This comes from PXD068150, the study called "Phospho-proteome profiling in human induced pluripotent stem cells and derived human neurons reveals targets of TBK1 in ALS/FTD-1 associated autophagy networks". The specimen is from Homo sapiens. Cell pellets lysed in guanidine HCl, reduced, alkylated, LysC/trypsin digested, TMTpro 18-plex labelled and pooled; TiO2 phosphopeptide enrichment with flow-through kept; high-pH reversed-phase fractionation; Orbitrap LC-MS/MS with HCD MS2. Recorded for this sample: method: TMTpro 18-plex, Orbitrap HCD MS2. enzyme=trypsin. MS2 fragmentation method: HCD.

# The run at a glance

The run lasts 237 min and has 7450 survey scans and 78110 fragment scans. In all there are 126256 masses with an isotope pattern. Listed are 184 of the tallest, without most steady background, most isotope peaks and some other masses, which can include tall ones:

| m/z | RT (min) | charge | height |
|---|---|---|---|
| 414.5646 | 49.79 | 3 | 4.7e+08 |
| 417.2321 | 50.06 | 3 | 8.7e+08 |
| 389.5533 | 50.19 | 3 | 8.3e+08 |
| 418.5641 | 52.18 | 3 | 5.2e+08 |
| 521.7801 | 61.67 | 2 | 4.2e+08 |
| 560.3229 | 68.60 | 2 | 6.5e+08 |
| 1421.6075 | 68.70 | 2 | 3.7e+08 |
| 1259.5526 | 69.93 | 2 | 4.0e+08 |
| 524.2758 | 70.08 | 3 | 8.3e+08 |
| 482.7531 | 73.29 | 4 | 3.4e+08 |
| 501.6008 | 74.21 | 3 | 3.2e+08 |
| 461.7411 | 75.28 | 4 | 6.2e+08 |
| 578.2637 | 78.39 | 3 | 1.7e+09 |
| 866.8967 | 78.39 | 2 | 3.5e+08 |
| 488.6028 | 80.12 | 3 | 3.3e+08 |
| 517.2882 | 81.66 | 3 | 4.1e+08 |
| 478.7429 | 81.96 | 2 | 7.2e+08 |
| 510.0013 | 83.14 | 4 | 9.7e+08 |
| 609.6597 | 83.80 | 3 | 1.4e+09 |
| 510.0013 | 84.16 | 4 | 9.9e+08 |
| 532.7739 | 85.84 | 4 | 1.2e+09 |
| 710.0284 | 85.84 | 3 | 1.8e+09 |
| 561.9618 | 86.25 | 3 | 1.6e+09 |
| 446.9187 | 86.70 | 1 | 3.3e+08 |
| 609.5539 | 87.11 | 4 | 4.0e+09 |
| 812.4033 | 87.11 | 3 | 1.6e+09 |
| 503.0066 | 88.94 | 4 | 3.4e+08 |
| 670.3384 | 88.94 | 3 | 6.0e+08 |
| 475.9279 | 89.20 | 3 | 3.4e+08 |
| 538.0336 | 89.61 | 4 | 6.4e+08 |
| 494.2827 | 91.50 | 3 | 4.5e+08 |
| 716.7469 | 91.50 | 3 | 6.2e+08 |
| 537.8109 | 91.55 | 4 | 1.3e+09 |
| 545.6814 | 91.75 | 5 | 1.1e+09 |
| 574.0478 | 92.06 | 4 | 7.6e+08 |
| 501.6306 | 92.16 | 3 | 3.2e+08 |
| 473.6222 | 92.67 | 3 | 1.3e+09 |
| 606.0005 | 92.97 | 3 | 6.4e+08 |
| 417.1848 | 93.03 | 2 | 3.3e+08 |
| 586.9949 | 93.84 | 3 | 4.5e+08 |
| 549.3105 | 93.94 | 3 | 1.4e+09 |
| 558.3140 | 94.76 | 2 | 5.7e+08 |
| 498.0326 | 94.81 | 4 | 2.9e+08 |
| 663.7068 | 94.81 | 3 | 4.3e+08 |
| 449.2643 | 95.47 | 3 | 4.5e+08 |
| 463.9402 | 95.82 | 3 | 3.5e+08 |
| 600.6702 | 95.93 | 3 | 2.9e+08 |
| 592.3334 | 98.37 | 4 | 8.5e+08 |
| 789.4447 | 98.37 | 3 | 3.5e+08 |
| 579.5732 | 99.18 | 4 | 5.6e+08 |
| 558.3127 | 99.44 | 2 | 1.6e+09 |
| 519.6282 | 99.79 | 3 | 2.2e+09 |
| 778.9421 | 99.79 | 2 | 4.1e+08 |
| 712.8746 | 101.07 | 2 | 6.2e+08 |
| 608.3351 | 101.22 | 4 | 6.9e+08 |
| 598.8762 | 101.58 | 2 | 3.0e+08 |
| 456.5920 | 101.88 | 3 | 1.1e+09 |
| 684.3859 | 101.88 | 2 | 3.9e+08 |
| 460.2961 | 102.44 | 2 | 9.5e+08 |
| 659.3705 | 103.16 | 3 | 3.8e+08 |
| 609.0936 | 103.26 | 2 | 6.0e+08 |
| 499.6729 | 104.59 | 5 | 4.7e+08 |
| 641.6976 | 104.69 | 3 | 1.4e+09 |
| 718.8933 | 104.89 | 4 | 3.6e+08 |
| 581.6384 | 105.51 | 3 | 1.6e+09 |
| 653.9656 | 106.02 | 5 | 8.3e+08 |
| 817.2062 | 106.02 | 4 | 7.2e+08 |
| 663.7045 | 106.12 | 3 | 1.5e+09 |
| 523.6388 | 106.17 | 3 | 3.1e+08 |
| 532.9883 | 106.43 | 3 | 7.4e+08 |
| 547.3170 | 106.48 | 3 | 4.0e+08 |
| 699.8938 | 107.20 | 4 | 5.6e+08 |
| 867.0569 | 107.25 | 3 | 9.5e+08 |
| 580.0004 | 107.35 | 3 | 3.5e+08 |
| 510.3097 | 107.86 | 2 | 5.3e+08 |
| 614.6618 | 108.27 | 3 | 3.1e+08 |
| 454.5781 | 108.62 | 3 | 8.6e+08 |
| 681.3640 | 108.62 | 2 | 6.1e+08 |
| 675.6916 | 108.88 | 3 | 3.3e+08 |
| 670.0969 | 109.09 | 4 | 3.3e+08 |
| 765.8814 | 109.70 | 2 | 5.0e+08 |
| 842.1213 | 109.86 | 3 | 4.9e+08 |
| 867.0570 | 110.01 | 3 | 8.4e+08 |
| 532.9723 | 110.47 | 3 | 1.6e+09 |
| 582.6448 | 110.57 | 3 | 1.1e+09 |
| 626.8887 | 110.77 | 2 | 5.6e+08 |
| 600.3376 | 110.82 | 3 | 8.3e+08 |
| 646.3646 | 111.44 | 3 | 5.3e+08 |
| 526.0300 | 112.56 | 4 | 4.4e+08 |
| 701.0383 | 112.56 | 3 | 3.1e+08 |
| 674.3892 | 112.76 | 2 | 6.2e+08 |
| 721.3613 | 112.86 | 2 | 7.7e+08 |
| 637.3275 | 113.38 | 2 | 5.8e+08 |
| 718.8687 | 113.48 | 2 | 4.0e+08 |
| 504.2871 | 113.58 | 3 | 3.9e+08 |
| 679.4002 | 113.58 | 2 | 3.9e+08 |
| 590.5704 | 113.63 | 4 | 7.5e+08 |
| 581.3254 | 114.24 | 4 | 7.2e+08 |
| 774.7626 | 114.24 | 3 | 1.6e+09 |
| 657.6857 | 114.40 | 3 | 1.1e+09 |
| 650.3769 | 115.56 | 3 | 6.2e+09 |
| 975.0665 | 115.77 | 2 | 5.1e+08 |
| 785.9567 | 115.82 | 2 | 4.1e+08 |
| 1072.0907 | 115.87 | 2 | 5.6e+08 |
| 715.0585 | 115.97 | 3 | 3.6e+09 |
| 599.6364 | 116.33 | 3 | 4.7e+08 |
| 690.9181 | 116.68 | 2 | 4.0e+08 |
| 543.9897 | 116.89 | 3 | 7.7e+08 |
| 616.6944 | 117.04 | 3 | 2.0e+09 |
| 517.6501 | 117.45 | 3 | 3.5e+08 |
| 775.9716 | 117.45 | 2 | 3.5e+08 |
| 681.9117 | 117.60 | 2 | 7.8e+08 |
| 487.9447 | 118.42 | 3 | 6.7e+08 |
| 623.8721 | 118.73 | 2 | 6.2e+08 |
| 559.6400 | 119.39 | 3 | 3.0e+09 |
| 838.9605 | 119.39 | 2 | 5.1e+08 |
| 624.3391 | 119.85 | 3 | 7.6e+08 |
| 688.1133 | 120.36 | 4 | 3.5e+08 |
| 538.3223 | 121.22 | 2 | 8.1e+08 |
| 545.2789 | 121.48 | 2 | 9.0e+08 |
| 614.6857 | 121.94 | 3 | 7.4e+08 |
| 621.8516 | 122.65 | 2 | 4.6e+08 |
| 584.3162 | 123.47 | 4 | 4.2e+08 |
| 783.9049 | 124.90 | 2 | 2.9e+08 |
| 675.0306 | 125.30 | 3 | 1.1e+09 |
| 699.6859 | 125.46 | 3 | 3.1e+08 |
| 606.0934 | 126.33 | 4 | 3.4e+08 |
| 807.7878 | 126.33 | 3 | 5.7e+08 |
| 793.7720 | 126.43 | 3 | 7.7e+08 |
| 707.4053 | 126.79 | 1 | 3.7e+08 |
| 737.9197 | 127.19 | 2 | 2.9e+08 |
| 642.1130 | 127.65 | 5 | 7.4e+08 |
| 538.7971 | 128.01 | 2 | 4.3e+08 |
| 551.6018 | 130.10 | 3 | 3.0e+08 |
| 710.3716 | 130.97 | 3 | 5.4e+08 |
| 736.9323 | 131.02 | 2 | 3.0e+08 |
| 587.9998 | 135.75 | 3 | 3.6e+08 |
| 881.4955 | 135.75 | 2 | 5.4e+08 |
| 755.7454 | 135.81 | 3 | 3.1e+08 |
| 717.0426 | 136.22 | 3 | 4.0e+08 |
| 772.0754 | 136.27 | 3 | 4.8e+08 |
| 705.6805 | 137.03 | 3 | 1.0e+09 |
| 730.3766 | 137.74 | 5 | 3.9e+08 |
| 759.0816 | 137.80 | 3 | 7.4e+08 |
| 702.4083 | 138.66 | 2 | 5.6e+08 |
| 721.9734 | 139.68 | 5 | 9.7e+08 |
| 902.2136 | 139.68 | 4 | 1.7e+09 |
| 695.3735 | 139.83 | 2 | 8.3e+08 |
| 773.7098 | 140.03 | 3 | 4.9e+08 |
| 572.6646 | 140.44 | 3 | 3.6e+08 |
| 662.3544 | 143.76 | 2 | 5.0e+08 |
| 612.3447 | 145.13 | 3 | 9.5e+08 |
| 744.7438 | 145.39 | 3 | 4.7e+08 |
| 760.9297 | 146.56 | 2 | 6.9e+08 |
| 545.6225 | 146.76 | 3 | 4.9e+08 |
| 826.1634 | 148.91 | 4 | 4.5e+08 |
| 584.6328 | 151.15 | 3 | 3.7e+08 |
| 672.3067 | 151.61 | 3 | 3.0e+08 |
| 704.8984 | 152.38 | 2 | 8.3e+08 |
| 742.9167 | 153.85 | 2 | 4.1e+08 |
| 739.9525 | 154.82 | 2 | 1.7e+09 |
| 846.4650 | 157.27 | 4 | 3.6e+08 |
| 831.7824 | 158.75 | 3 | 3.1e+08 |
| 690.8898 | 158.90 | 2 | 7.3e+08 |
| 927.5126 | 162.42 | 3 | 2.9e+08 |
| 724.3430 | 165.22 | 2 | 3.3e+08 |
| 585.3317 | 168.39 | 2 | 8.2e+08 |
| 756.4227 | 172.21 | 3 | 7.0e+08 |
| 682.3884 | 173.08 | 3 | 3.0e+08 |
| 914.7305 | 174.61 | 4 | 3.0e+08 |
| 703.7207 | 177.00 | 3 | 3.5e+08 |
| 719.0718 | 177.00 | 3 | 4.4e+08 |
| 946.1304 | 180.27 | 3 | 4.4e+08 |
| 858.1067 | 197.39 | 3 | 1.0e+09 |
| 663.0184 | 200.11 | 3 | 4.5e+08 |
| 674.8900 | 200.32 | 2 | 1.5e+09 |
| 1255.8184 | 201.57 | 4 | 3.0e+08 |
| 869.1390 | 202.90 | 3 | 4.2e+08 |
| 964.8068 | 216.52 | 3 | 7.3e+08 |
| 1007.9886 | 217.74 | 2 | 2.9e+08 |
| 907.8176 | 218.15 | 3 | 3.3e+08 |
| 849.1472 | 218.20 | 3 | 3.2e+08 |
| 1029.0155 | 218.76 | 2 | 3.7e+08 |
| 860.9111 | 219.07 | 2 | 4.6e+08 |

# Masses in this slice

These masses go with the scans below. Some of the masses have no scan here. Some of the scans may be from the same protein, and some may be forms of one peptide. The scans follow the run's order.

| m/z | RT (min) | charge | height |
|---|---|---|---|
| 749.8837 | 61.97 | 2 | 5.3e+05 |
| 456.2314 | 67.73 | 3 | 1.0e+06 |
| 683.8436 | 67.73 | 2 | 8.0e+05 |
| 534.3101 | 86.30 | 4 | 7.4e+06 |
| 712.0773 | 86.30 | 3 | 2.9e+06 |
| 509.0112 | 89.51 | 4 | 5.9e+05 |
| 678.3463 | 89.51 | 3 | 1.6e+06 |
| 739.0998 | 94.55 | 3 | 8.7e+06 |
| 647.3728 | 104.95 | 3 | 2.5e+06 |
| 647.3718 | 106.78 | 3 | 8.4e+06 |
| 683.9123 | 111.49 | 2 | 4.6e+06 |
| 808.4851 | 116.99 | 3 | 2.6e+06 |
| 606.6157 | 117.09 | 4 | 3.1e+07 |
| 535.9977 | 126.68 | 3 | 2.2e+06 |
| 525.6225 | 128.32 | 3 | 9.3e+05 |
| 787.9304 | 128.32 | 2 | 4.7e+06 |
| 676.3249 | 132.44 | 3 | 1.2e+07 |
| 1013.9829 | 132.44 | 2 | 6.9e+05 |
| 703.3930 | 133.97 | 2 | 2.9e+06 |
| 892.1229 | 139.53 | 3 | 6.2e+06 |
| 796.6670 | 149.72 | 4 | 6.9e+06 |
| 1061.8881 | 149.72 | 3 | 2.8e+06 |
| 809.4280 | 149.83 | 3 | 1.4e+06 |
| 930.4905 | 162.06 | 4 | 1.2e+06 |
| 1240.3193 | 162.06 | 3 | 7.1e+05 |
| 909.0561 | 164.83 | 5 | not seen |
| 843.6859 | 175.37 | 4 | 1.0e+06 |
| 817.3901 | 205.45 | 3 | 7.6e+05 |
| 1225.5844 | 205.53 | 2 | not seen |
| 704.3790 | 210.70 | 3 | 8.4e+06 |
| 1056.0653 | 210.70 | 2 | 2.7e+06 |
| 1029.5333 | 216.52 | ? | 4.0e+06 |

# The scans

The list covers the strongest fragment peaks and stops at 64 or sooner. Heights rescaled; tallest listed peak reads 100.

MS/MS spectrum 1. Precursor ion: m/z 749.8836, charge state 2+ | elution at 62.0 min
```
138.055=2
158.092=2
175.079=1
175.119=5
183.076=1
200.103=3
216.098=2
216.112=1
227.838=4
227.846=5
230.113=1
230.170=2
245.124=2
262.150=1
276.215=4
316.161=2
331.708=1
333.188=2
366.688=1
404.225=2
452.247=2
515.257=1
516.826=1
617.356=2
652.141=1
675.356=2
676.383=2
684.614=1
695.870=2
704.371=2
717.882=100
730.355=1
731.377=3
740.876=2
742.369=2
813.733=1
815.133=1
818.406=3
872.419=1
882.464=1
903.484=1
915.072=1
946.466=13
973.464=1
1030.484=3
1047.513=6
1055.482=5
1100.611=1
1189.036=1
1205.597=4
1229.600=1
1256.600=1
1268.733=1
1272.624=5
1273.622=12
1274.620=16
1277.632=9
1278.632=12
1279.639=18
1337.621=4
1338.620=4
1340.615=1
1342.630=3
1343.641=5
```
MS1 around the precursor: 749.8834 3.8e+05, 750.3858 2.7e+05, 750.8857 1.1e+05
Assignments:
y1: 175.119
y2: 262.150
y3: 333.188
y4: 404.225
y7: 731.377
y8: 818.406
y9: 946.466
y10: 1047.513
b1: 452.247
y1-NH3: 158.092
y2-NH3: 245.124
y3-NH3: 316.161
y5-NH3: 515.257
y10-NH3: 1030.484
b3-CH4SO: 617.356
b6-CH4SO: 903.484
p-CH4SO 2+: 717.882
p-H2O 2+: 740.876
First choice: (tmtpro)-M(ox)TQSQAQAASR (99%)
From: Chromobox protein homolog 2 (CBX2, Q14781)

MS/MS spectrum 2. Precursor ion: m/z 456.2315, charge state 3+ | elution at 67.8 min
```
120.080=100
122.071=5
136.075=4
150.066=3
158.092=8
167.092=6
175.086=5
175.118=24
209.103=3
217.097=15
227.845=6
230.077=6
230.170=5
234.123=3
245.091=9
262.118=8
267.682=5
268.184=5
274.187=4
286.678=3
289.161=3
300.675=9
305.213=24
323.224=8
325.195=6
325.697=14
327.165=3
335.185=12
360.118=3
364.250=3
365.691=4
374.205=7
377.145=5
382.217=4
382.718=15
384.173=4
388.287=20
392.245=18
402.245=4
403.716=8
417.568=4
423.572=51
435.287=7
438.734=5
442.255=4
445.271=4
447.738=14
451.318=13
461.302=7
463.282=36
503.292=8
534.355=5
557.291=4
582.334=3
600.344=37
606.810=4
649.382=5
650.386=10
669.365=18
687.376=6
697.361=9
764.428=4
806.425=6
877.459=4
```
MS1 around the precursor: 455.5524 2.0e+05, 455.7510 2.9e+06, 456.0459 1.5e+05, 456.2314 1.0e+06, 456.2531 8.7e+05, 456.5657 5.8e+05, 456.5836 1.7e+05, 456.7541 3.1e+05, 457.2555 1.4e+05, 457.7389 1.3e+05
Assignments:
y1: 175.118
y2: 274.187
y3: 402.245
y4: 503.292
b1: 392.245
b2: 463.282
b3: 600.344
b3 2+: 300.675
b4 2+: 384.173
y1-NH3: 158.092
y7-H3PO4: 806.425
y7-H3PO4 2+: 403.716
y8-H3PO4: 877.459
b2-H2O: 445.271
b3-H2O: 582.334
b4-H3PO4: 669.365
b4-H3PO4 2+: 335.185
a1: 364.250
a2: 435.287
p-H3PO4 3+: 423.572
internal PTQ: 327.165
tag ion: 305.213
First choice: (tmtpro)-SAHS(ph)PTQVR (98%)
From: Tubulinyl-Tyr carboxypeptidase 2 (VASH2, Q86V25)

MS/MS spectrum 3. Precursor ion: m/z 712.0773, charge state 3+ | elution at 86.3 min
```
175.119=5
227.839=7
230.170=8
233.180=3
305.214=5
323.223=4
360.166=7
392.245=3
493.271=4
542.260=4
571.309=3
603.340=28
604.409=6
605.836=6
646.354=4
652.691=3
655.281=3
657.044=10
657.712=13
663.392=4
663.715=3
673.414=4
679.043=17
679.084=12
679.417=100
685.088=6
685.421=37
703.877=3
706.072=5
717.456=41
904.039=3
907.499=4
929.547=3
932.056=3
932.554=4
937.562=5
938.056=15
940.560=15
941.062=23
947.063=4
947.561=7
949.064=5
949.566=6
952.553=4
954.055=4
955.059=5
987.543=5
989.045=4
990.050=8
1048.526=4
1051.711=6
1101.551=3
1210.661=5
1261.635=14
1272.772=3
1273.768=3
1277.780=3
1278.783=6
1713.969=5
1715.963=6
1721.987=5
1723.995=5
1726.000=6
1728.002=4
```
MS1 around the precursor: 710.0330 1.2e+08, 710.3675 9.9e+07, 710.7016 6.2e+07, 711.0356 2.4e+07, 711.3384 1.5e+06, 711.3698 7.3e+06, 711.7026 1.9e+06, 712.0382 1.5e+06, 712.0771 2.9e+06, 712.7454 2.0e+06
Assignments:
y4: 1051.711
y5 2+: 604.409
y7 2+: 717.456
b1: 392.245
b6 2+: 542.260
b3-H3PO4: 603.340
b6-H3PO4 2+: 493.271
p-H3PO4 3+: 679.417
p-H2O 3+: 706.072
tag ion: 305.214
First choice: (tmtpro)-SQT(ph)PERPAK(tmtpro)K(tmtpro) (85%); anything else (15%)
From: Nuclear envelope pore membrane protein POM 121 (POM121, Q96HA1) (or a close relative)

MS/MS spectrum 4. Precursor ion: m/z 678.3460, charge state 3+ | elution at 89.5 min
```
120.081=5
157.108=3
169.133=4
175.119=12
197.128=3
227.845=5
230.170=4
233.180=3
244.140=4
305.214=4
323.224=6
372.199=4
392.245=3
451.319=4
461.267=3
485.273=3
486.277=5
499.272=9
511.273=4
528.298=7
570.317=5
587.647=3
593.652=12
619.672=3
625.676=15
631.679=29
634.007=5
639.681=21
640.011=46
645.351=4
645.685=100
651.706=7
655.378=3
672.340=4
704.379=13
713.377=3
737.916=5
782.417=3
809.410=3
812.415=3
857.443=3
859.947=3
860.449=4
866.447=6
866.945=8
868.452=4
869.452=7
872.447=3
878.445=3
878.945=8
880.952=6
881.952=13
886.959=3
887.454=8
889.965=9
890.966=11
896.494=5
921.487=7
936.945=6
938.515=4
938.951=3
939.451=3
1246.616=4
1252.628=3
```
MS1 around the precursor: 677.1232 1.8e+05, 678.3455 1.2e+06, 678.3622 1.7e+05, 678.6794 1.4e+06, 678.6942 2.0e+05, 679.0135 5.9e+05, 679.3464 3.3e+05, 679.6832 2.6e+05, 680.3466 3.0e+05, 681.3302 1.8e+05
Assignments:
y1: 175.119
b1: 392.245
b4: 713.377
b6 2+: 499.272
b10 2+: 704.379
y1-H2O: 157.108
y2-H3PO4: 244.140
y3-H3PO4: 372.199
y4-H3PO4: 528.298
y8-H3PO4: 938.515
p-H3PO4 3+: 645.685
p-H2O 3+: 672.340
immonium F: 120.081
tag ion: 305.214
First choice: (tmtpro)-SFSSQRPVVDRQS(ph)R (99%)
From: Protein PRRC2B (PRRC2B, Q5JSZ5)

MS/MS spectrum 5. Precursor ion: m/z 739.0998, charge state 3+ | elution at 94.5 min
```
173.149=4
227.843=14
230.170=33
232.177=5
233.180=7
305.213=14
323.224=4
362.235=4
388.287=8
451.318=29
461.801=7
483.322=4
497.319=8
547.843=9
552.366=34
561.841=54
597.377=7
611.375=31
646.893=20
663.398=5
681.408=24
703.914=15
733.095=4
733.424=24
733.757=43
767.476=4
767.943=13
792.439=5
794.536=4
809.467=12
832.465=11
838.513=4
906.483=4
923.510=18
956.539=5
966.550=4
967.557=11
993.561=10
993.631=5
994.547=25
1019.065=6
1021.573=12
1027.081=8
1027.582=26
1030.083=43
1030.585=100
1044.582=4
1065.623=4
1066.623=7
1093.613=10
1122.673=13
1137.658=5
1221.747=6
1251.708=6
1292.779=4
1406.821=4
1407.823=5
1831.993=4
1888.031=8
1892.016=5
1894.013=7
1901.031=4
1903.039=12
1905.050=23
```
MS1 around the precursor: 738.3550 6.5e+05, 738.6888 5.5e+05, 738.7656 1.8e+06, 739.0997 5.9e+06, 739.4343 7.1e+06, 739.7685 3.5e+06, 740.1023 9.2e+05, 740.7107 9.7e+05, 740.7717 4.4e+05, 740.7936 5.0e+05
Assignments:
y1: 451.318
y2: 552.366
y3: 681.408
y4: 809.467
y5: 923.510
y6: 994.547
y7: 1093.613
b1: 362.235
b2: 794.536
b3 2+: 461.801
b4: 993.631
b4 2+: 497.319
b5: 1122.673
b5 2+: 561.841
b6: 1221.747
b6 2+: 611.375
b7: 1292.779
b7 2+: 646.893
b8: 1406.821
b8 2+: 703.914
b9 2+: 767.943
b10 2+: 832.465
y3-H2O: 663.398
y4-NH3: 792.439
y5-NH3: 906.483
p-H2O 3+: 733.095
p-NH3 3+: 733.424
tag ion: 305.213
p-NH3 3+ iso1: 733.757
b8 iso1: 1407.823
First choice: (tmtpro)-GK(tmtpro)QAEVANQETK(tmtpro) (99%)
From: Non-histone chromosomal protein HMG-14 (HMGN1, P05114)

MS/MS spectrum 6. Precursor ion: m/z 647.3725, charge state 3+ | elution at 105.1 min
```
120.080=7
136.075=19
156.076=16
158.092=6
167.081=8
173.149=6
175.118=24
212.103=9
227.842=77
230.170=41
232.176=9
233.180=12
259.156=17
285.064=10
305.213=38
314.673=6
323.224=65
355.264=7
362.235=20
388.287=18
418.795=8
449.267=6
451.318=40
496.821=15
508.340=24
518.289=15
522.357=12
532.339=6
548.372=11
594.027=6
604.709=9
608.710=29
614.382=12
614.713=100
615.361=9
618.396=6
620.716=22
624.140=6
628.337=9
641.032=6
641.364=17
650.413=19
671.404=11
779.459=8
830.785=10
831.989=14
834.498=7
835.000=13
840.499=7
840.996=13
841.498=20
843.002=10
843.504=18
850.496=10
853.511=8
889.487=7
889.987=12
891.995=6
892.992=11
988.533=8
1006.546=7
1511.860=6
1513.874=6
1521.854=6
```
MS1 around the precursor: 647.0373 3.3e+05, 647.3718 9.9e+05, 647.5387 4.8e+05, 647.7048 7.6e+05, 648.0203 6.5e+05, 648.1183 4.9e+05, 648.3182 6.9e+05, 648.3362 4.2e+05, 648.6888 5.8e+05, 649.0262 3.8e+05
Assignments:
y1: 451.318
y2: 522.357
y4: 650.413
y5: 779.459
y6: 850.496
b2 2+: 418.795
y8-H3PO4: 1006.546
b4-H3PO4 2+: 496.821
b5-H3PO4 2+: 532.339
p-H3PO4 3+: 614.713
p-H2O 3+: 641.364
tag ion: 305.213
First choice: (tmtpro)-K(tmtpro)VSS(ph)AEGAAK(tmtpro) (65%); (tmtpro)-K(tmtpro)VS(ph)SAEGAAK(tmtpro) (30%)
The site of the modification is ambiguous.
From: Non-histone chromosomal protein HMG-14 (HMGN1, P05114)

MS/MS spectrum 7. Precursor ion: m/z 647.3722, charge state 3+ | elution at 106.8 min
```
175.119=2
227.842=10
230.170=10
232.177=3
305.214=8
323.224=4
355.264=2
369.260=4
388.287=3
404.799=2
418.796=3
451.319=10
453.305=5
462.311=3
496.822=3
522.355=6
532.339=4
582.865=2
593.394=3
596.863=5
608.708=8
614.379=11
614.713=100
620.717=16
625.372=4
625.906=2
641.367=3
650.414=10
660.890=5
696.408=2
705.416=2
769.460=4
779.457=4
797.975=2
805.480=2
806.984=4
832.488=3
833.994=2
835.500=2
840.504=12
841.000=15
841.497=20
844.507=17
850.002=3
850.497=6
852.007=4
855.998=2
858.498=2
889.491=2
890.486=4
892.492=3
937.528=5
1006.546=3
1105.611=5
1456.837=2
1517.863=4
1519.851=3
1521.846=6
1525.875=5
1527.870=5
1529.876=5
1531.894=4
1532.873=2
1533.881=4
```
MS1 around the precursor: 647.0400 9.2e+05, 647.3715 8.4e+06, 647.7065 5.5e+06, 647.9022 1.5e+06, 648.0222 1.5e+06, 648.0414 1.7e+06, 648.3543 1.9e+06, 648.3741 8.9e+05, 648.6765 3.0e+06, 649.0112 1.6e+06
Assignments:
y1: 451.319
y2: 522.355
y3: 593.394
y4: 650.414
y5: 779.457
y6: 850.497
y7: 937.528
b1 2+: 369.260
b2 2+: 418.796
y6-H2O: 832.488
y8-H3PO4: 1006.546
y9-H3PO4: 1105.611
b3-H3PO4 2+: 453.305
b4-H3PO4 2+: 496.822
b5-H3PO4 2+: 532.339
b6-H3PO4 2+: 596.863
b7-H3PO4 2+: 625.372
b8-H3PO4 2+: 660.890
b9-H3PO4 2+: 696.408
p-H3PO4 3+: 614.713
p-H2O 3+: 641.367
tag ion: 305.214
First choice: (tmtpro)-K(tmtpro)VS(ph)SAEGAAK(tmtpro) (85%); (tmtpro)-K(tmtpro)VSS(ph)AEGAAK(tmtpro) (10%)
The site of the modification is ambiguous.
From: Non-histone chromosomal protein HMG-14 (HMGN1, P05114)

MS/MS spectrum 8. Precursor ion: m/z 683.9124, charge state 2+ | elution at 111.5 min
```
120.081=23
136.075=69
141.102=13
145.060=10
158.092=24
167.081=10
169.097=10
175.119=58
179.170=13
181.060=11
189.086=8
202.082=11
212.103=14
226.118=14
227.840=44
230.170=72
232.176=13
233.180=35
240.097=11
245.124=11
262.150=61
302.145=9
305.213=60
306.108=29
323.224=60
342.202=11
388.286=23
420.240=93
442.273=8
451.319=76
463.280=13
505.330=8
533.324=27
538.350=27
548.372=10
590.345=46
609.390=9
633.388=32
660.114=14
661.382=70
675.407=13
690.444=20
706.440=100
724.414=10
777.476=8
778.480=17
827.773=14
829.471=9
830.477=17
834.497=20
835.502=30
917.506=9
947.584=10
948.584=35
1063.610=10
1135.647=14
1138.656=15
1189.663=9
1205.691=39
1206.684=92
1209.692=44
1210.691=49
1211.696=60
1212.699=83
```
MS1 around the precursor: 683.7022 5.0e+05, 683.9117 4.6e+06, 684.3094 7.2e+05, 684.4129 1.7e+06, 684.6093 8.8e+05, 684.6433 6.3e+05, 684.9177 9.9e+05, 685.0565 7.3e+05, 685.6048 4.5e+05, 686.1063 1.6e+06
Assignments:
y1: 451.319
y2: 538.350
y3: 609.390
y4: 706.440
y5: 777.476
y6: 834.497
y7: 947.584
b1: 420.240
b2: 533.324
b3: 590.345
b4: 661.382
b6: 829.471
a2: 505.330
a4: 633.388
internal GAP: 226.118
tag ion: 305.213
First choice: (tmtpro)-DLGAPASK(tmtpro) (99%)
From: Chromobox protein homolog 2 (CBX2, Q14781)

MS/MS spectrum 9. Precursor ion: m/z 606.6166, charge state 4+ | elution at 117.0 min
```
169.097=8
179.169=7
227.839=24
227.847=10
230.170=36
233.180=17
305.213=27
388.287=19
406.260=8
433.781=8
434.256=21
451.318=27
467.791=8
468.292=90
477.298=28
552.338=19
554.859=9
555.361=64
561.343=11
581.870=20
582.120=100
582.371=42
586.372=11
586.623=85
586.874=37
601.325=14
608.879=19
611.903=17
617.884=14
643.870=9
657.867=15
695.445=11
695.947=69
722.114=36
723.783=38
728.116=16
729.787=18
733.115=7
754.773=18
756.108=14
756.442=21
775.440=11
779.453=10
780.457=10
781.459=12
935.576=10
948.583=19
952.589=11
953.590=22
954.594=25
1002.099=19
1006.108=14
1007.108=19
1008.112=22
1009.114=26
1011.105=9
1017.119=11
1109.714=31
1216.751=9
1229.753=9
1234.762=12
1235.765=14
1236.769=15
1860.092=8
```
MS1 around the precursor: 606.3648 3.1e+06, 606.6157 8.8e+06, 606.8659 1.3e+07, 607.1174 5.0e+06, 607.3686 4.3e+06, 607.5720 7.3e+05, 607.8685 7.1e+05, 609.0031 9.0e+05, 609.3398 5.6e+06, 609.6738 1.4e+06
Assignments:
y1: 451.318
y4: 1109.714
y4 2+: 555.361
y5 2+: 611.903
y7 2+: 695.947
y8 2+: 779.453
b1: 434.256
b2 2+: 433.781
b5 2+: 601.325
b6 2+: 657.867
b3-H3PO4: 935.576
b3-H3PO4 2+: 468.292
b5-H3PO4 2+: 552.338
b6-H3PO4: 1216.751
b6-H3PO4 2+: 608.879
a1: 406.260
p-H3PO4 4+: 582.120
tag ion: 305.213
p-H3PO4 4+ iso1: 582.371
First choice: (tmtpro)-EK(tmtpro)S(ph)PALPEK(tmtpro)K(tmtpro) (99%)
From: Tubulinyl-Tyr carboxypeptidase 2 (VASH2, Q86V25)

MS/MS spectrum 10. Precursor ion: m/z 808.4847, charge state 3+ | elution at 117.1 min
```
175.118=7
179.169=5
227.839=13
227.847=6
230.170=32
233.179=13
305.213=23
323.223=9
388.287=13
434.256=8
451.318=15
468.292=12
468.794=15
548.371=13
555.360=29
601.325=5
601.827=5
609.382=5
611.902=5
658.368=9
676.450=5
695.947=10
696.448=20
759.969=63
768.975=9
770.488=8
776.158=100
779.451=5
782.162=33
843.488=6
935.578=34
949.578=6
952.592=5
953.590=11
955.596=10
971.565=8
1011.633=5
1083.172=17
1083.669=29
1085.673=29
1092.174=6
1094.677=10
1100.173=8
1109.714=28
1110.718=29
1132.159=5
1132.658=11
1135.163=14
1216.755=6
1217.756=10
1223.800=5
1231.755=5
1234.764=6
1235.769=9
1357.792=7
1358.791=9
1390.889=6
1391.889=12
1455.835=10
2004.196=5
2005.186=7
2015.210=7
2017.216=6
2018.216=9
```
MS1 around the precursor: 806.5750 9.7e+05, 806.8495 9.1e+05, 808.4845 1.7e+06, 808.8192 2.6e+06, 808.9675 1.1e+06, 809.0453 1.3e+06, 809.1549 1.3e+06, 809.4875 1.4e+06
The same neutral mass as scan 9, at another charge and at about the same time. Shared peaks include scan 9's b1, b5 2+, y1, y4, y4 2+, y5 2+, y7 2+ and y8 2+.
Assignments:
y1: 451.318
y4: 1109.714
y4 2+: 555.360
y5 2+: 611.902
y7: 1390.889
y7 2+: 695.947
y8 2+: 779.451
b1: 434.256
b5 2+: 601.325
b3-H3PO4: 935.578
b3-H3PO4 2+: 468.292
b6-H3PO4: 1216.755
tag ion: 305.213
b5 2+ iso1: 601.827
y4 iso1: 1110.718
First choice: (tmtpro)-EK(tmtpro)S(ph)PALPEK(tmtpro)K(tmtpro) (99%)
From: Tubulinyl-Tyr carboxypeptidase 2 (VASH2, Q86V25)

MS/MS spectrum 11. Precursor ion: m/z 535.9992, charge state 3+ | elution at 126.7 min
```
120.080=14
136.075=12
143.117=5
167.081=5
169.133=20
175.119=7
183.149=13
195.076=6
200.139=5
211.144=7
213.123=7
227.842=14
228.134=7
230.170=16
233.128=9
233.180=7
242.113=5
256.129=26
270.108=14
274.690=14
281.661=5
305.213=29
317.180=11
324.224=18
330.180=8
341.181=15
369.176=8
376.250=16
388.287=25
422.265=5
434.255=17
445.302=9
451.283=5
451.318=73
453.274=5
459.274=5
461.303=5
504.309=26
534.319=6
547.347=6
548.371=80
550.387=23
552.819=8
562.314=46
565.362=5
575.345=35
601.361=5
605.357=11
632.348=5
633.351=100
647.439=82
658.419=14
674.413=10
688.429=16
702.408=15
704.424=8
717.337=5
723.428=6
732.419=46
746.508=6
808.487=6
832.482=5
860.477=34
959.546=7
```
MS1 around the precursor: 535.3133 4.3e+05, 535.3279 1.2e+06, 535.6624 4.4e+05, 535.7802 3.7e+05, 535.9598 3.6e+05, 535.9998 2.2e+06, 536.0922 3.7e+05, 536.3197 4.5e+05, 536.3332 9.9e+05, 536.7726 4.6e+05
Assignments:
y1: 451.318
y2: 550.387
y3: 647.439
y3 2+: 324.224
y4: 746.508
b1: 434.255
b2: 562.314
b3: 633.351
b4: 732.419
b5: 860.477
b6: 959.546
a2: 534.319
a3: 605.357
a4: 704.424
a5: 832.482
internal VQ-CO: 200.139
internal VQ: 228.134
tag ion: 305.213
First choice: (tmtpro)-EQAVQVPVK(tmtpro) (99%)
From: Protein PRRC2B (PRRC2B, Q5JSZ5)

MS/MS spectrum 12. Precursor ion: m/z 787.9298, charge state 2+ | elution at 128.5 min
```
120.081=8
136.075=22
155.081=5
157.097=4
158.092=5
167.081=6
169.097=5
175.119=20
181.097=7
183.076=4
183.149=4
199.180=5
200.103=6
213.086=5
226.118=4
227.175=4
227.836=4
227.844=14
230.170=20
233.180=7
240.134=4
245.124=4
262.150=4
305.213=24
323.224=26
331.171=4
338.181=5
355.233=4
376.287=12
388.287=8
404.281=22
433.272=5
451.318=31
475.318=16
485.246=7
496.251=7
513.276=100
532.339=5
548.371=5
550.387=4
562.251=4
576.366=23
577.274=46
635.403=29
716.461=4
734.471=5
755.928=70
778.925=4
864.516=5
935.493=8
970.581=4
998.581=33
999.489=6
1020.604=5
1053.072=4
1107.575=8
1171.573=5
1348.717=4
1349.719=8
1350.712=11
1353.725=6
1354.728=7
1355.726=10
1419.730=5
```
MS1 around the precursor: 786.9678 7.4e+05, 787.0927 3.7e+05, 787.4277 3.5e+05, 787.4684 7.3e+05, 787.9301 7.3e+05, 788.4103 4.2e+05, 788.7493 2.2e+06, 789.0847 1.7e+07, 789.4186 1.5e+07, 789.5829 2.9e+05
Assignments:
y1: 175.119
y2: 262.150
y5: 577.274
y9: 999.489
y11: 1171.573
b1: 404.281
b2: 475.318
b3: 576.366
b7: 998.581
y1-NH3: 158.092
y2-NH3: 245.124
y5-CH4SO: 513.276
y9-CH4SO: 935.493
y11-CH4SO: 1107.575
a1: 376.287
a3: 548.371
a7: 970.581
p-CH4SO 2+: 755.928
p-H2O 2+: 778.925
tag ion: 305.213
First choice: (tmtpro)-VATPLPDPM(ox)ASR (99%)
From: Desmoglein-2 (DSG2, Q14126)

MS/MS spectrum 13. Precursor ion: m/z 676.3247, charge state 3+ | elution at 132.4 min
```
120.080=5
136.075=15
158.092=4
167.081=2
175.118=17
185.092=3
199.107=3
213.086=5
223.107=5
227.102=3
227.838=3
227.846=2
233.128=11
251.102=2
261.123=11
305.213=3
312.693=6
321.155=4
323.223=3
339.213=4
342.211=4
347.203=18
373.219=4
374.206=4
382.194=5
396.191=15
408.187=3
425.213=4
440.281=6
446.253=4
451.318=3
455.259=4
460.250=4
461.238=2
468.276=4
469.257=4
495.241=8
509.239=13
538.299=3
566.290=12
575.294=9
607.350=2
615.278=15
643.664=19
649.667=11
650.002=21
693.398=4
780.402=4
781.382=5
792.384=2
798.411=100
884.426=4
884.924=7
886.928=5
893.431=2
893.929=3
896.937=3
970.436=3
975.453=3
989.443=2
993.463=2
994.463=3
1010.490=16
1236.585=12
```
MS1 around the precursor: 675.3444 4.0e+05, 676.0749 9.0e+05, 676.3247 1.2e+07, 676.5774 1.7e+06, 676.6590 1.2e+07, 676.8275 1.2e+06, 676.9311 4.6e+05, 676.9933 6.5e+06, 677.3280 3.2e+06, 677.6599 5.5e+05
Assignments:
y1: 175.118
y3: 425.213
y4: 538.299
y6: 798.411
y8: 1010.490
y10: 1236.585
b1: 468.276
b2 2+: 312.693
b3 2+: 396.191
b5 2+: 509.239
b7 2+: 615.278
y1-NH3: 158.092
y2-NH3: 321.155
y3-NH3: 408.187
y6-H2O: 780.402
y6-NH3: 781.382
y8-NH3: 993.463
b2-NH3: 607.350
b3-H3PO4: 693.398
b3-H3PO4 2+: 347.203
b5-H3PO4 2+: 460.250
b7-H3PO4 2+: 566.290
a1: 440.281
p-H3PO4 3+: 643.664
internal PD-CO: 185.092
internal PE-CO: 199.107
internal PD: 213.086
internal SY-CO: 223.107
internal PE: 227.102
internal PY-CO: 233.128
internal SY: 251.102
internal PY: 261.123
internal PYL: 374.206
internal PYLS: 461.238
immonium Y: 136.075
tag ion: 305.213
First choice: (tmtpro)-YRS(ph)PEPDPYLSYR (99%)
From: Dual specificity protein kinase CLK3 (CLK3, P49761)

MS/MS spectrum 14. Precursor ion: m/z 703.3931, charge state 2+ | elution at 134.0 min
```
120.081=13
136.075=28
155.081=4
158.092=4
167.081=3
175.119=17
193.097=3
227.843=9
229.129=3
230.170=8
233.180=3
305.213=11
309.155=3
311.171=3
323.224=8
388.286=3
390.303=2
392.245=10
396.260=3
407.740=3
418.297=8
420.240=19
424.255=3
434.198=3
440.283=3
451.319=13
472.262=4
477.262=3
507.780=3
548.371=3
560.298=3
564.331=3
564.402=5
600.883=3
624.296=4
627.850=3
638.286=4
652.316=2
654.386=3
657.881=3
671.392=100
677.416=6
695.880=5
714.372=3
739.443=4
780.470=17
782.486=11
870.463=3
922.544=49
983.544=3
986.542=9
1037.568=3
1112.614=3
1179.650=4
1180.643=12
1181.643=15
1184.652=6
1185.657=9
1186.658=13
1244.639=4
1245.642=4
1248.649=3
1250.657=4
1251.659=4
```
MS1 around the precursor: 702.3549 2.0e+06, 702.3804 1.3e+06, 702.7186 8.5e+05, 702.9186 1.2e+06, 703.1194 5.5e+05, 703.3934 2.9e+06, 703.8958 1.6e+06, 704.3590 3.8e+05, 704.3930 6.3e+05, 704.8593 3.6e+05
Assignments:
y1: 175.119
y8: 782.486
y10: 986.542
b1: 420.240
b2: 477.262
b3: 624.296
y1-NH3: 158.092
y2-NH3: 229.129
y10-CH4SO: 922.544
b3-CH4SO: 560.298
b5-CH4SO: 714.372
b7-CH4SO: 870.463
b8-CH4SO: 983.544
a1: 392.245
p-CH4SO 2+: 671.392
tag ion: 305.213
First choice: (tmtpro)-N(deam)GM(ox)PGVGLLAR (40%); anything else (60%)
From: Chromobox protein homolog 2 (CBX2, Q14781), if the peptide is right

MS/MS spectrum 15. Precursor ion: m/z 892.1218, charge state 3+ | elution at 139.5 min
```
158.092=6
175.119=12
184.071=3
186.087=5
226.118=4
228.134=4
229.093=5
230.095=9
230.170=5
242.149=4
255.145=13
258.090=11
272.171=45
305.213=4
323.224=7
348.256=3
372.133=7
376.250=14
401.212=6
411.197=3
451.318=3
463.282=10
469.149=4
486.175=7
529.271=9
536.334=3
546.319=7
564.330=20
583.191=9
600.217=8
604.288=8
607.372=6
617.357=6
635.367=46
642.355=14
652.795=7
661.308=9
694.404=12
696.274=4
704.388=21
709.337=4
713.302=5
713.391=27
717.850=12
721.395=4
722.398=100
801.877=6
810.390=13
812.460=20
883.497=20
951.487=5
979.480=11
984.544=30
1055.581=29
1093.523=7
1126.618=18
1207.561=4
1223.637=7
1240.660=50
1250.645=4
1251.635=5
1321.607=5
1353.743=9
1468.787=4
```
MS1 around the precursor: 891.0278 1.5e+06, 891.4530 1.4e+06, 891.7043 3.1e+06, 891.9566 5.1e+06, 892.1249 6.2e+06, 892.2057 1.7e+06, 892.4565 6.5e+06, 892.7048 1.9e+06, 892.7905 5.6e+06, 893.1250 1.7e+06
Assignments:
y1: 175.119
y2: 272.171
y3: 401.212
y4: 529.271
y5: 642.355
y6: 713.391
y7: 812.460
y8: 883.497
y9: 984.544
y10: 1055.581
y11: 1126.618
y12: 1240.660
y13: 1353.743
b1: 376.250
b2: 463.282
b3: 564.330
b4: 635.367
b5: 722.398
b7: 979.480
b8: 1093.523
b9: 1207.561
b10: 1321.607
y1-NH3: 158.092
y2-NH3: 255.145
y12-NH3: 1223.637
b3-H2O: 546.319
b4-H2O: 617.357
b5-H2O: 704.388
a1: 348.256
a3: 536.334
a4: 607.372
a5: 694.404
a7: 951.487
internal NA: 186.087
internal NI: 228.134
internal NN: 229.093
internal PC(cam)-CO: 230.095
internal LQ: 242.149
internal PC(cam): 258.090
internal PC(cam)N: 372.133
internal PC(cam)NN: 486.175
internal PC(cam)NNN: 600.217
internal PC(cam)NNNI: 713.302
tag ion: 305.213
First choice: (tmtpro)-ASTASPC(cam)NNNINAATAVALQEPR (99%)
From: La-related protein 4 (LARP4, Q71RC2)

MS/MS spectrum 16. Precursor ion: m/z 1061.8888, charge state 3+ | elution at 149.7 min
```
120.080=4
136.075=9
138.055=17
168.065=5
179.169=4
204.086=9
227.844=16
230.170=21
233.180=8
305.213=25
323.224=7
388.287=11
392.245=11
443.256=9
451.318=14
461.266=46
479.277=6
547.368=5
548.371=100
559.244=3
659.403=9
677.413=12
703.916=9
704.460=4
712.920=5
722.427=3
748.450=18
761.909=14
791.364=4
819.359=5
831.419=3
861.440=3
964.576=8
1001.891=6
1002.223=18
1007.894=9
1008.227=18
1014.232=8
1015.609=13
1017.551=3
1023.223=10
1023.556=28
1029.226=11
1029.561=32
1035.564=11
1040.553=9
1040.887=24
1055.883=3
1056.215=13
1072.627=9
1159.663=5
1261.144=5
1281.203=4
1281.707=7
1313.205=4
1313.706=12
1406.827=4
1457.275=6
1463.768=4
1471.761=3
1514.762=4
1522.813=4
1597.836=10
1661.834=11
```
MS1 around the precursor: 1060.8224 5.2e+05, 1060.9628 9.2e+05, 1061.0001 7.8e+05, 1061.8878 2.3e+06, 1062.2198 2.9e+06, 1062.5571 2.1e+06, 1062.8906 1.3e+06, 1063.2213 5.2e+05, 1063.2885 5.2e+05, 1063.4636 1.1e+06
Assignments:
y1: 451.318
y2: 548.371
y3: 677.413
y4: 748.450
y7: 1015.609
y8: 1072.627
y9: 1159.663
y13: 1661.834
y13 2+: 831.419
y19 2+: 1313.205
b1: 392.245
b2: 559.244
b4: 819.359
b8: 1522.813
b8 2+: 761.909
y3-H2O: 659.403
y13-CH4SO: 1597.836
y19-CH4SO 2+: 1281.203
b2-H3PO4: 461.266
b8-H3PO4 2+: 712.920
a4: 791.364
p-H3PO4 3+: 1029.226
p-CH4SO 3+: 1040.553
p-H2O 3+: 1055.883
p-NH3 3+: 1056.215
internal GTLK(tmtpro): 704.460
internal PYGTLK(tmtpro): 964.576
immonium Y: 136.075
tag ion: 305.213
p-H3PO4 3+ iso1: 1029.561
p-CH4SO 3+ iso1: 1040.887
y19-CH4SO 2+ iso1: 1281.707
y19 2+ iso1: 1313.706
First choice: (tmtpro)-SS(ph)PYGTLK(tmtpro)PEEM(ox)SGPGLAEPK(tmtpro) (95%)
From: Protein PRRC2B (PRRC2B, Q5JSZ5)

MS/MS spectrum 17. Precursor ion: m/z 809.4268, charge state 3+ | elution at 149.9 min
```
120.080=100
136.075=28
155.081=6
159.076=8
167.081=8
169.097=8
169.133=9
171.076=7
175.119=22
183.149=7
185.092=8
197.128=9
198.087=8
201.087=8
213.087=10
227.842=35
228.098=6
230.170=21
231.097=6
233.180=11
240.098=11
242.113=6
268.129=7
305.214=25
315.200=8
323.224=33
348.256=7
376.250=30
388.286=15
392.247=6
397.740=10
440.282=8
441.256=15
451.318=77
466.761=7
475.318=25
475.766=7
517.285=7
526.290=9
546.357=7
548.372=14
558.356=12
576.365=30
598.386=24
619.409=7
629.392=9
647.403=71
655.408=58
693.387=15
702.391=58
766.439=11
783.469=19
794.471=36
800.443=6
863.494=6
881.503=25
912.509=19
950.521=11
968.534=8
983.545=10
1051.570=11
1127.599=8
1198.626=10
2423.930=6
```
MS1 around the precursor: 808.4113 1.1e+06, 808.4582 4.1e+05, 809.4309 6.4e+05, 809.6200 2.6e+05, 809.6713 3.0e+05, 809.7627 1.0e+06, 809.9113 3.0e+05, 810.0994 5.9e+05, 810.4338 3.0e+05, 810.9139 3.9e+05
Assignments:
y1: 451.318
y2: 598.386
y3: 655.408
y4: 783.469
y5: 912.509
y6: 983.545
y8: 1127.599
b1: 376.250
b2: 475.318
b3: 576.365
b4: 647.403
b5: 794.471
b6: 881.503
b7: 968.534
b9: 1198.626
y4-NH3: 766.439
b3-H2O: 558.356
b4-H2O: 629.392
b6-H2O: 863.494
b7-H2O: 950.521
b8-H2O: 1051.570
a1: 348.256
a3: 548.372
a4: 619.409
internal TG: 159.076
internal AE: 201.087
internal TE-H2O: 213.087
internal TE: 231.097
immonium F: 120.080
tag ion: 305.214
First choice: (tmtpro)-AVTAFSSTETGSAEQGFK(tmtpro) (99%)
From: Protein PRRC2B (PRRC2B, Q5JSZ5)

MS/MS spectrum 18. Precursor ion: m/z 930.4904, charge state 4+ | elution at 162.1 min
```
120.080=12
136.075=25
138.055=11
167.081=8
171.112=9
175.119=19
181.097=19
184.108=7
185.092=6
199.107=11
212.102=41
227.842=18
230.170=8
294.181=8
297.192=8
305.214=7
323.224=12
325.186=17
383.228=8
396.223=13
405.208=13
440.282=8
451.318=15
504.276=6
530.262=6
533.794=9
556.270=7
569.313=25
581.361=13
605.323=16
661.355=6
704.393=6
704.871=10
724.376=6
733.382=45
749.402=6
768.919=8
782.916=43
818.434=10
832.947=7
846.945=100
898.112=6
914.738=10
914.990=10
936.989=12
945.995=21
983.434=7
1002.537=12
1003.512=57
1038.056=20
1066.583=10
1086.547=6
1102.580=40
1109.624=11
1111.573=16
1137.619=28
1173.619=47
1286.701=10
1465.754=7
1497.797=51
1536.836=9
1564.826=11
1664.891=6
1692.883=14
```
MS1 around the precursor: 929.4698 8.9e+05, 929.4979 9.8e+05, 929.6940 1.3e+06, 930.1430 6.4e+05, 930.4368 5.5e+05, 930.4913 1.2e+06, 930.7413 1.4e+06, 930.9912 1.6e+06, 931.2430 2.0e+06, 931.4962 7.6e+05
Assignments:
y1: 175.119
y3: 405.208
y4: 504.276
y5: 605.323
y6: 704.393
y7: 818.434
y9: 1003.512
y10: 1102.580
y11: 1173.619
y12: 1286.701
y14: 1497.797
y14 2+: 749.402
b6: 1066.583
b6 2+: 533.794
b7: 1137.619
b7 2+: 569.313
b9 2+: 661.355
b10 2+: 704.871
b11: 1465.754
b11 2+: 733.382
b12: 1564.826
b12 2+: 782.916
b13: 1692.883
b13 2+: 846.945
b15 2+: 945.995
b16 2+: 1002.537
b17 2+: 1038.056
b18 2+: 1111.573
b11-H2O 2+: 724.376
b15-H2O 2+: 936.989
a7: 1109.624
a12: 1536.836
a13: 1664.891
internal PS-H2O: 167.081
internal AV: 171.112
internal PT-H2O: 181.097
internal PN-CO: 184.108
internal PS: 185.092
internal PT: 199.107
internal PN: 212.102
internal VQP: 325.186
internal PTLA: 383.228
internal PNIA: 396.223
internal PTLAM(ox): 530.262
internal PSSGVQ: 556.270
immonium F: 120.080
tag ion: 305.214
First choice: (tmtpro)-ERESFLAPSSGVQPTLAM(ox)PNIAVGQNVTVTER (99%)
From: Desmoglein-2 (DSG2, Q14126)

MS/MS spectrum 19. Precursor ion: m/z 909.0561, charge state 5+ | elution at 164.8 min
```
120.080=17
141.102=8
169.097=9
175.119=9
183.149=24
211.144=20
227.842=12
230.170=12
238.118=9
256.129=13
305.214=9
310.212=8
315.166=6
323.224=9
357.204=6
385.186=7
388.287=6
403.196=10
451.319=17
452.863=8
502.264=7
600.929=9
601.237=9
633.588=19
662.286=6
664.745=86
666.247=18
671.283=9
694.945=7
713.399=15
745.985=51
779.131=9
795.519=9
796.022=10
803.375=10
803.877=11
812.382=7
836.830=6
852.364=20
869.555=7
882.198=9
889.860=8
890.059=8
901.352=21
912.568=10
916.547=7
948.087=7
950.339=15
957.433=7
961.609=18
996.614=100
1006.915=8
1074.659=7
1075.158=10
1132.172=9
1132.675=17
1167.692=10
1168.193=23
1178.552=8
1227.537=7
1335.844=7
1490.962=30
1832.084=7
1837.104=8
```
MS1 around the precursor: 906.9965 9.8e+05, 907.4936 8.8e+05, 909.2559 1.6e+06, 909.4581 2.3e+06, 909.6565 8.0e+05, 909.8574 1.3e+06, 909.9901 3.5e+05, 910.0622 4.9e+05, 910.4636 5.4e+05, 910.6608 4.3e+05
Assignments:
y1: 175.119
y6: 961.609
y8: 1490.962
y8 2+: 745.985
y9 2+: 795.519
y11 2+: 912.568
y12 2+: 948.087
y13 2+: 996.614
y13 3+: 664.745
y15 2+: 1074.659
b3: 713.399
b3 2+: 357.204
b13 2+: 950.339
b14 3+: 666.247
b12-H3PO4 2+: 836.830
b13-H3PO4 2+: 901.352
internal PA-CO: 141.102
internal PA: 169.097
internal PL-CO: 183.149
internal PL: 211.144
internal PAS-H2O: 238.118
internal PAS: 256.129
internal PLV: 310.212
internal PASF: 403.196
internal PASFV: 502.264
immonium F: 120.080
tag ion: 305.214
y9 2+ iso1: 796.022
y15 2+ iso1: 1075.158
First choice: (tmtpro)-RHDSS(ph)GS(ph)GHS(ph)AFEPLVANGVPASFVPK(tmtpro)PGSLK(tmtpro)R (25%); (tmtpro)-RHDS(ph)SGS(ph)GHS(ph)AFEPLVANGVPASFVPK(tmtpro)PGSLK(tmtpro)R (20%); (tmtpro)-RHDS(ph)S(ph)GSGHS(ph)AFEPLVANGVPASFVPK(tmtpro)PGSLK(tmtpro)R (20%); (tmtpro)-RHDS(ph)S(ph)GS(ph)GHSAFEPLVANGVPASFVPK(tmtpro)PGSLK(tmtpro)R (20%); anything else (15%)
The site of the modification is ambiguous.
From: Nuclear envelope pore membrane protein POM 121 (POM121, Q96HA1)

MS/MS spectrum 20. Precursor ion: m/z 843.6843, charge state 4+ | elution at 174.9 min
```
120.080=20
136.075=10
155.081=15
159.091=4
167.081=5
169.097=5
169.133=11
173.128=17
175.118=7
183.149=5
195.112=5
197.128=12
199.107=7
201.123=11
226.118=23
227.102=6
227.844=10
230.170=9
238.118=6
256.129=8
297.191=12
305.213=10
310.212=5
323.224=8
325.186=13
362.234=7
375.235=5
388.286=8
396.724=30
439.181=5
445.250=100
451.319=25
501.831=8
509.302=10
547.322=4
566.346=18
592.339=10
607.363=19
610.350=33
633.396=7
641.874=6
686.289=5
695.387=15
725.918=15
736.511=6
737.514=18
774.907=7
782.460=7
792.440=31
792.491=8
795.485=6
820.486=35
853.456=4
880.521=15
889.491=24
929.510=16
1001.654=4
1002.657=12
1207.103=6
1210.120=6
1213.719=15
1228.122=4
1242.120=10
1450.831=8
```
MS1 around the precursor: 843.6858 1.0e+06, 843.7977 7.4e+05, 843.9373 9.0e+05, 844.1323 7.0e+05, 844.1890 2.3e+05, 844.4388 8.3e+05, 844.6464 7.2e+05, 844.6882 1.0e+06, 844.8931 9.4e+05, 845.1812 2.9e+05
Assignments:
y1: 451.319
y2: 566.346
y3: 695.387
y4: 792.440
y4 2+: 396.724
y5: 889.491
y5 2+: 445.250
b1: 362.234
b2: 509.302
b3: 610.350
b5: 820.486
b20 2+: 1242.120
b3-H2O: 592.339
a5: 792.491
internal PG: 155.081
internal AP: 169.097
internal PP: 195.112
internal TP: 199.107
internal GAP: 226.118
internal PE: 227.102
internal PGT-H2O: 238.118
internal PGT: 256.129
internal PPED: 439.181
immonium F: 120.080
immonium W: 159.091
tag ion: 305.213
First choice: (tmtpro)-GFTPIPGTIEM(ox)LHPWNNEGAPPEDK(tmtpro) (90%)
From: Desmoglein-2 (DSG2, Q14126)

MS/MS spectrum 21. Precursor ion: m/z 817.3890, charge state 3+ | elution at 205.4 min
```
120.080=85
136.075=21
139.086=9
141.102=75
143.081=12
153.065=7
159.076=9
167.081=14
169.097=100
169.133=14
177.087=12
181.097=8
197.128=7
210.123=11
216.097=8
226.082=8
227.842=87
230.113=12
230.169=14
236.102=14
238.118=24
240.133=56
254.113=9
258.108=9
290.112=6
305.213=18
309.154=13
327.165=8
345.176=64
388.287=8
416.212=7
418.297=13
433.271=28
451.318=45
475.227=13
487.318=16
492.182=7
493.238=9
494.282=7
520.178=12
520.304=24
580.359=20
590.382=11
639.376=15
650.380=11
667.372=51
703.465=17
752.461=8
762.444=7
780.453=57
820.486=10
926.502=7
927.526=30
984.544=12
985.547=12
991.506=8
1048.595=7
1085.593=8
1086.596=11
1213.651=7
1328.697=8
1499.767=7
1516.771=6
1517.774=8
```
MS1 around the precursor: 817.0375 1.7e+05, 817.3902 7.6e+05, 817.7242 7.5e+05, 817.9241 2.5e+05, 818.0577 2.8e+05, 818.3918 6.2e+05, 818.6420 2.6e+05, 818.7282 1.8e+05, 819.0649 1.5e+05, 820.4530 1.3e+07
Assignments:
y2: 177.087
y4: 345.176
y5: 416.212
b1: 433.271
b2: 520.304
b3: 667.372
b4: 780.453
b5: 927.526
b6: 984.544
b7: 1085.593
b8: 1213.651
y2-H2O: 159.076
y3-H2O: 230.113
y4-H2O: 327.165
b4-H2O: 762.444
a3: 639.376
a4: 752.461
internal PAA: 240.133
immonium F: 120.080
tag ion: 305.213
b6 iso1: 985.547
First choice: (tmtpro)-QSFLFGTQNTS(ph)PSSPAAPAAS (65%); (tmtpro)-QSFLFGTQNTSPS(ph)SPAAPAAS (15%); (tmtpro)-QSFLFGTQNTSPSS(ph)PAAPAAS (10%); (tmtpro)-QSFLFGTQNT(ph)SPSSPAAPAAS (5%)
The site of the modification is ambiguous.
From: Nuclear envelope pore membrane protein POM 121 (POM121, Q96HA1) (or a close relative)

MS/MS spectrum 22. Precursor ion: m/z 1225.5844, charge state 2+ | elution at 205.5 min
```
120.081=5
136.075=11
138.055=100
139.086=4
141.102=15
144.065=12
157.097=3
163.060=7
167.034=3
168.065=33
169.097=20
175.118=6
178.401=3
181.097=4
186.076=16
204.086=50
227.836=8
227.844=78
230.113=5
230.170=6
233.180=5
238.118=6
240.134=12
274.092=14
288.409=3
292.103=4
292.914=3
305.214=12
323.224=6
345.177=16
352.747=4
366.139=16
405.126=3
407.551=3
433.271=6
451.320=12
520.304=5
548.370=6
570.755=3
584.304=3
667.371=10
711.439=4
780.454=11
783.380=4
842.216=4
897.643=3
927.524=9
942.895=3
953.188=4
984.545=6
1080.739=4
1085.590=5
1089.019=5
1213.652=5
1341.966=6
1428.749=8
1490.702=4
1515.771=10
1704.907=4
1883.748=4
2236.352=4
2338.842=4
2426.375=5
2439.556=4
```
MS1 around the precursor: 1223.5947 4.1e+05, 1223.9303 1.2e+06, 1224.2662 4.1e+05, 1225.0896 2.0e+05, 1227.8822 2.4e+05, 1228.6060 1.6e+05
Assignments:
y4: 345.177
y7: 584.304
b1: 433.271
b2: 520.304
b3: 667.371
b4: 780.454
b5: 927.524
b6: 984.545
b7: 1085.590
b8: 1213.652
b10: 1428.749
b11: 1515.771
y3-H2O: 230.113
immonium F: 120.081
tag ion: 305.214
First choice: (tmtpro)-QSFLFGTQNTSPSS(ph)PAAPAAS (90%); (tmtpro)-QSFLFGTQNTSPS(ph)SPAAPAAS (10%)
The site of the modification is ambiguous.
From: Nuclear envelope pore membrane protein POM 121 (POM121, Q96HA1) (or a close relative)

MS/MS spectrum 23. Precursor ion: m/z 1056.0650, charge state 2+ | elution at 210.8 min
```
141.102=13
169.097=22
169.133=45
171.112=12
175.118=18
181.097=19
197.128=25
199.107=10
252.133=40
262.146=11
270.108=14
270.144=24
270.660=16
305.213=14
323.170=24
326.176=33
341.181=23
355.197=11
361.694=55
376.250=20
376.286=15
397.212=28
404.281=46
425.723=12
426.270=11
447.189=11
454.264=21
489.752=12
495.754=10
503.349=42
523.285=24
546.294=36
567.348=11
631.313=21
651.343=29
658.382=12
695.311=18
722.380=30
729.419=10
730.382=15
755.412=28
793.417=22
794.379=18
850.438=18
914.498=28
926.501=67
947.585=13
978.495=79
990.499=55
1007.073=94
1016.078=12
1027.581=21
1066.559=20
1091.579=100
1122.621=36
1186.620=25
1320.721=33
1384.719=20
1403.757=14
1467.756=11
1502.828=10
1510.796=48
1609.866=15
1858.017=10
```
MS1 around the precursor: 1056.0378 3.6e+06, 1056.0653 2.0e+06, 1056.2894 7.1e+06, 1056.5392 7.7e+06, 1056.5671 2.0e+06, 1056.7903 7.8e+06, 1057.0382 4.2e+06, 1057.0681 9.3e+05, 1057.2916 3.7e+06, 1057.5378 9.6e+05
Assignments:
y1: 175.118
b1: 404.281
b2: 503.349
b6: 947.585
y8-H3PO4: 755.412
y11-H3PO4: 1066.559
y15-H3PO4: 1510.796
y16-H3PO4: 1609.866
a1: 376.286
p-H3PO4 2+: 1007.073
tag ion: 305.213
First choice: (tmtpro)-VVPSFLPVDQGGS(ph)LVGR (90%)
From: Desmoglein-2 (DSG2, Q14126)

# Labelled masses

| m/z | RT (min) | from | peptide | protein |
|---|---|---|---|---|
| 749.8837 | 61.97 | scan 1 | (tmtpro)-M(ox)TQSQAQAASR | CBX2 |
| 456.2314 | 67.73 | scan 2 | (tmtpro)-SAHS(ph)PTQVR | VASH2 |
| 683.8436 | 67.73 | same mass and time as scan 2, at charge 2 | (tmtpro)-SAHS(ph)PTQVR | VASH2 |
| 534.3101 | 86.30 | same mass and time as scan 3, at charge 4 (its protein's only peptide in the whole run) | (tmtpro)-SQT(ph)PERPAK(tmtpro)K(tmtpro) | POM121 (or a close relative) (rests on one peptide) |
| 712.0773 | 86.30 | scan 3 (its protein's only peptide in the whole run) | (tmtpro)-SQT(ph)PERPAK(tmtpro)K(tmtpro) | POM121 (or a close relative) (rests on one peptide) |
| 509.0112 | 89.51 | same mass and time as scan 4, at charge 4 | (tmtpro)-SFSSQRPVVDRQS(ph)R | PRRC2B |
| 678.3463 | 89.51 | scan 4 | (tmtpro)-SFSSQRPVVDRQS(ph)R | PRRC2B |
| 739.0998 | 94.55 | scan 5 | (tmtpro)-GK(tmtpro)QAEVANQETK(tmtpro) | HMGN1 |
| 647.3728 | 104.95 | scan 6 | (tmtpro)-K(tmtpro)VSS(ph)AEGAAK(tmtpro) (site uncertain) | HMGN1 |
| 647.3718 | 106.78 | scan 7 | (tmtpro)-K(tmtpro)VS(ph)SAEGAAK(tmtpro) (site uncertain) | HMGN1 |
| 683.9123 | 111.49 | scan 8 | (tmtpro)-DLGAPASK(tmtpro) | CBX2 |
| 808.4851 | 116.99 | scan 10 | (tmtpro)-EK(tmtpro)S(ph)PALPEK(tmtpro)K(tmtpro) | VASH2 |
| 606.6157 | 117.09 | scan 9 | (tmtpro)-EK(tmtpro)S(ph)PALPEK(tmtpro)K(tmtpro) | VASH2 |
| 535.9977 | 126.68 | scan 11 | (tmtpro)-EQAVQVPVK(tmtpro) | PRRC2B |
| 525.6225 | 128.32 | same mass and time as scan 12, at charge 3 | (tmtpro)-VATPLPDPM(ox)ASR | DSG2 |
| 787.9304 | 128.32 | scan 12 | (tmtpro)-VATPLPDPM(ox)ASR | DSG2 |
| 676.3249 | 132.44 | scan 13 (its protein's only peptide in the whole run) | (tmtpro)-YRS(ph)PEPDPYLSYR | CLK3 (rests on one peptide) |
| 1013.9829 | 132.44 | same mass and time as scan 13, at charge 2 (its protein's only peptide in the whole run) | (tmtpro)-YRS(ph)PEPDPYLSYR | CLK3 (rests on one peptide) |
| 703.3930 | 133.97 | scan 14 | (tmtpro)-N(deam)GM(ox)PGVGLLAR (only a guess) | CBX2, if the peptide is right |
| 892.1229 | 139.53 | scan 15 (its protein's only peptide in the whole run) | (tmtpro)-ASTASPC(cam)NNNINAATAVALQEPR | LARP4 (rests on one peptide) |
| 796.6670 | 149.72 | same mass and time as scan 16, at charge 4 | (tmtpro)-SS(ph)PYGTLK(tmtpro)PEEM(ox)SGPGLAEPK(tmtpro) | PRRC2B |
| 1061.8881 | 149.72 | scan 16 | (tmtpro)-SS(ph)PYGTLK(tmtpro)PEEM(ox)SGPGLAEPK(tmtpro) | PRRC2B |
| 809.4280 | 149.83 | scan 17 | (tmtpro)-AVTAFSSTETGSAEQGFK(tmtpro) | PRRC2B |
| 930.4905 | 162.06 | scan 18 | (tmtpro)-ERESFLAPSSGVQPTLAM(ox)PNIAVGQNVTVTER | DSG2 |
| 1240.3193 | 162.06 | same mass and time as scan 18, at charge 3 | (tmtpro)-ERESFLAPSSGVQPTLAM(ox)PNIAVGQNVTVTER | DSG2 |
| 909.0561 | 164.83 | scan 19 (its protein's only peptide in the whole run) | (tmtpro)-RHDSS(ph)GS(ph)GHS(ph)AFEPLVANGVPASFVPK(tmtpro)PGSLK(tmtpro)R (site uncertain) | POM121 (rests on one peptide) |
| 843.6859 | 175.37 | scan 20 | (tmtpro)-GFTPIPGTIEM(ox)LHPWNNEGAPPEDK(tmtpro) | DSG2 |
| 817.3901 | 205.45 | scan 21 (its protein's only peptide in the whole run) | (tmtpro)-QSFLFGTQNTS(ph)PSSPAAPAAS (site uncertain) | POM121 (or a close relative) (rests on one peptide) |
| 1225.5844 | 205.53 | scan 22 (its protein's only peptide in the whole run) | (tmtpro)-QSFLFGTQNTSPSS(ph)PAAPAAS (site uncertain) | POM121 (or a close relative) (rests on one peptide) |
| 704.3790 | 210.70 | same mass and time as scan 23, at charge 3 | (tmtpro)-VVPSFLPVDQGGS(ph)LVGR | DSG2 |
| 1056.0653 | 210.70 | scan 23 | (tmtpro)-VVPSFLPVDQGGS(ph)LVGR | DSG2 |
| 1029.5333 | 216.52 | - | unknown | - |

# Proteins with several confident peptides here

- Scans 1 and 8: 2 peptides of Chromobox protein homolog 2 (CBX2, Q14781). These scans cover residues 192-199 and 263-273 of its 532 residues. Scan 14 may belong here too.
- Scans 2, 9 and 10: 2 peptides of Tubulinyl-Tyr carboxypeptidase 2 (VASH2, Q86V25). These scans cover residues 299-307 and 330-339 of its 355 residues.
- Scans 3, 19, 21 and 22: 3 peptides of Nuclear envelope pore membrane protein POM 121 (POM121, Q96HA1). These scans cover residues 342-374, 445-454 and 702-722 of its 1249 residues. 2 of the peptides could also come from a close relative.
- Scans 4, 11, 16 and 17: 4 peptides of Protein PRRC2B (PRRC2B, Q5JSZ5). These scans cover residues 1420-1433, 1582-1590, 1648-1665 and 1690-1710 of its 2229 residues.
- Scans 5, 6 and 7: 2 peptides of Non-histone chromosomal protein HMG-14 (HMGN1, P05114). These scans cover residues 5-14 and 60-71 of its 100 residues.
- Scans 12, 18, 20 and 23: 4 peptides of Desmoglein-2 (DSG2, Q14126). These scans cover residues 643-684, 920-931 and 1018-1049 of its 1118 residues.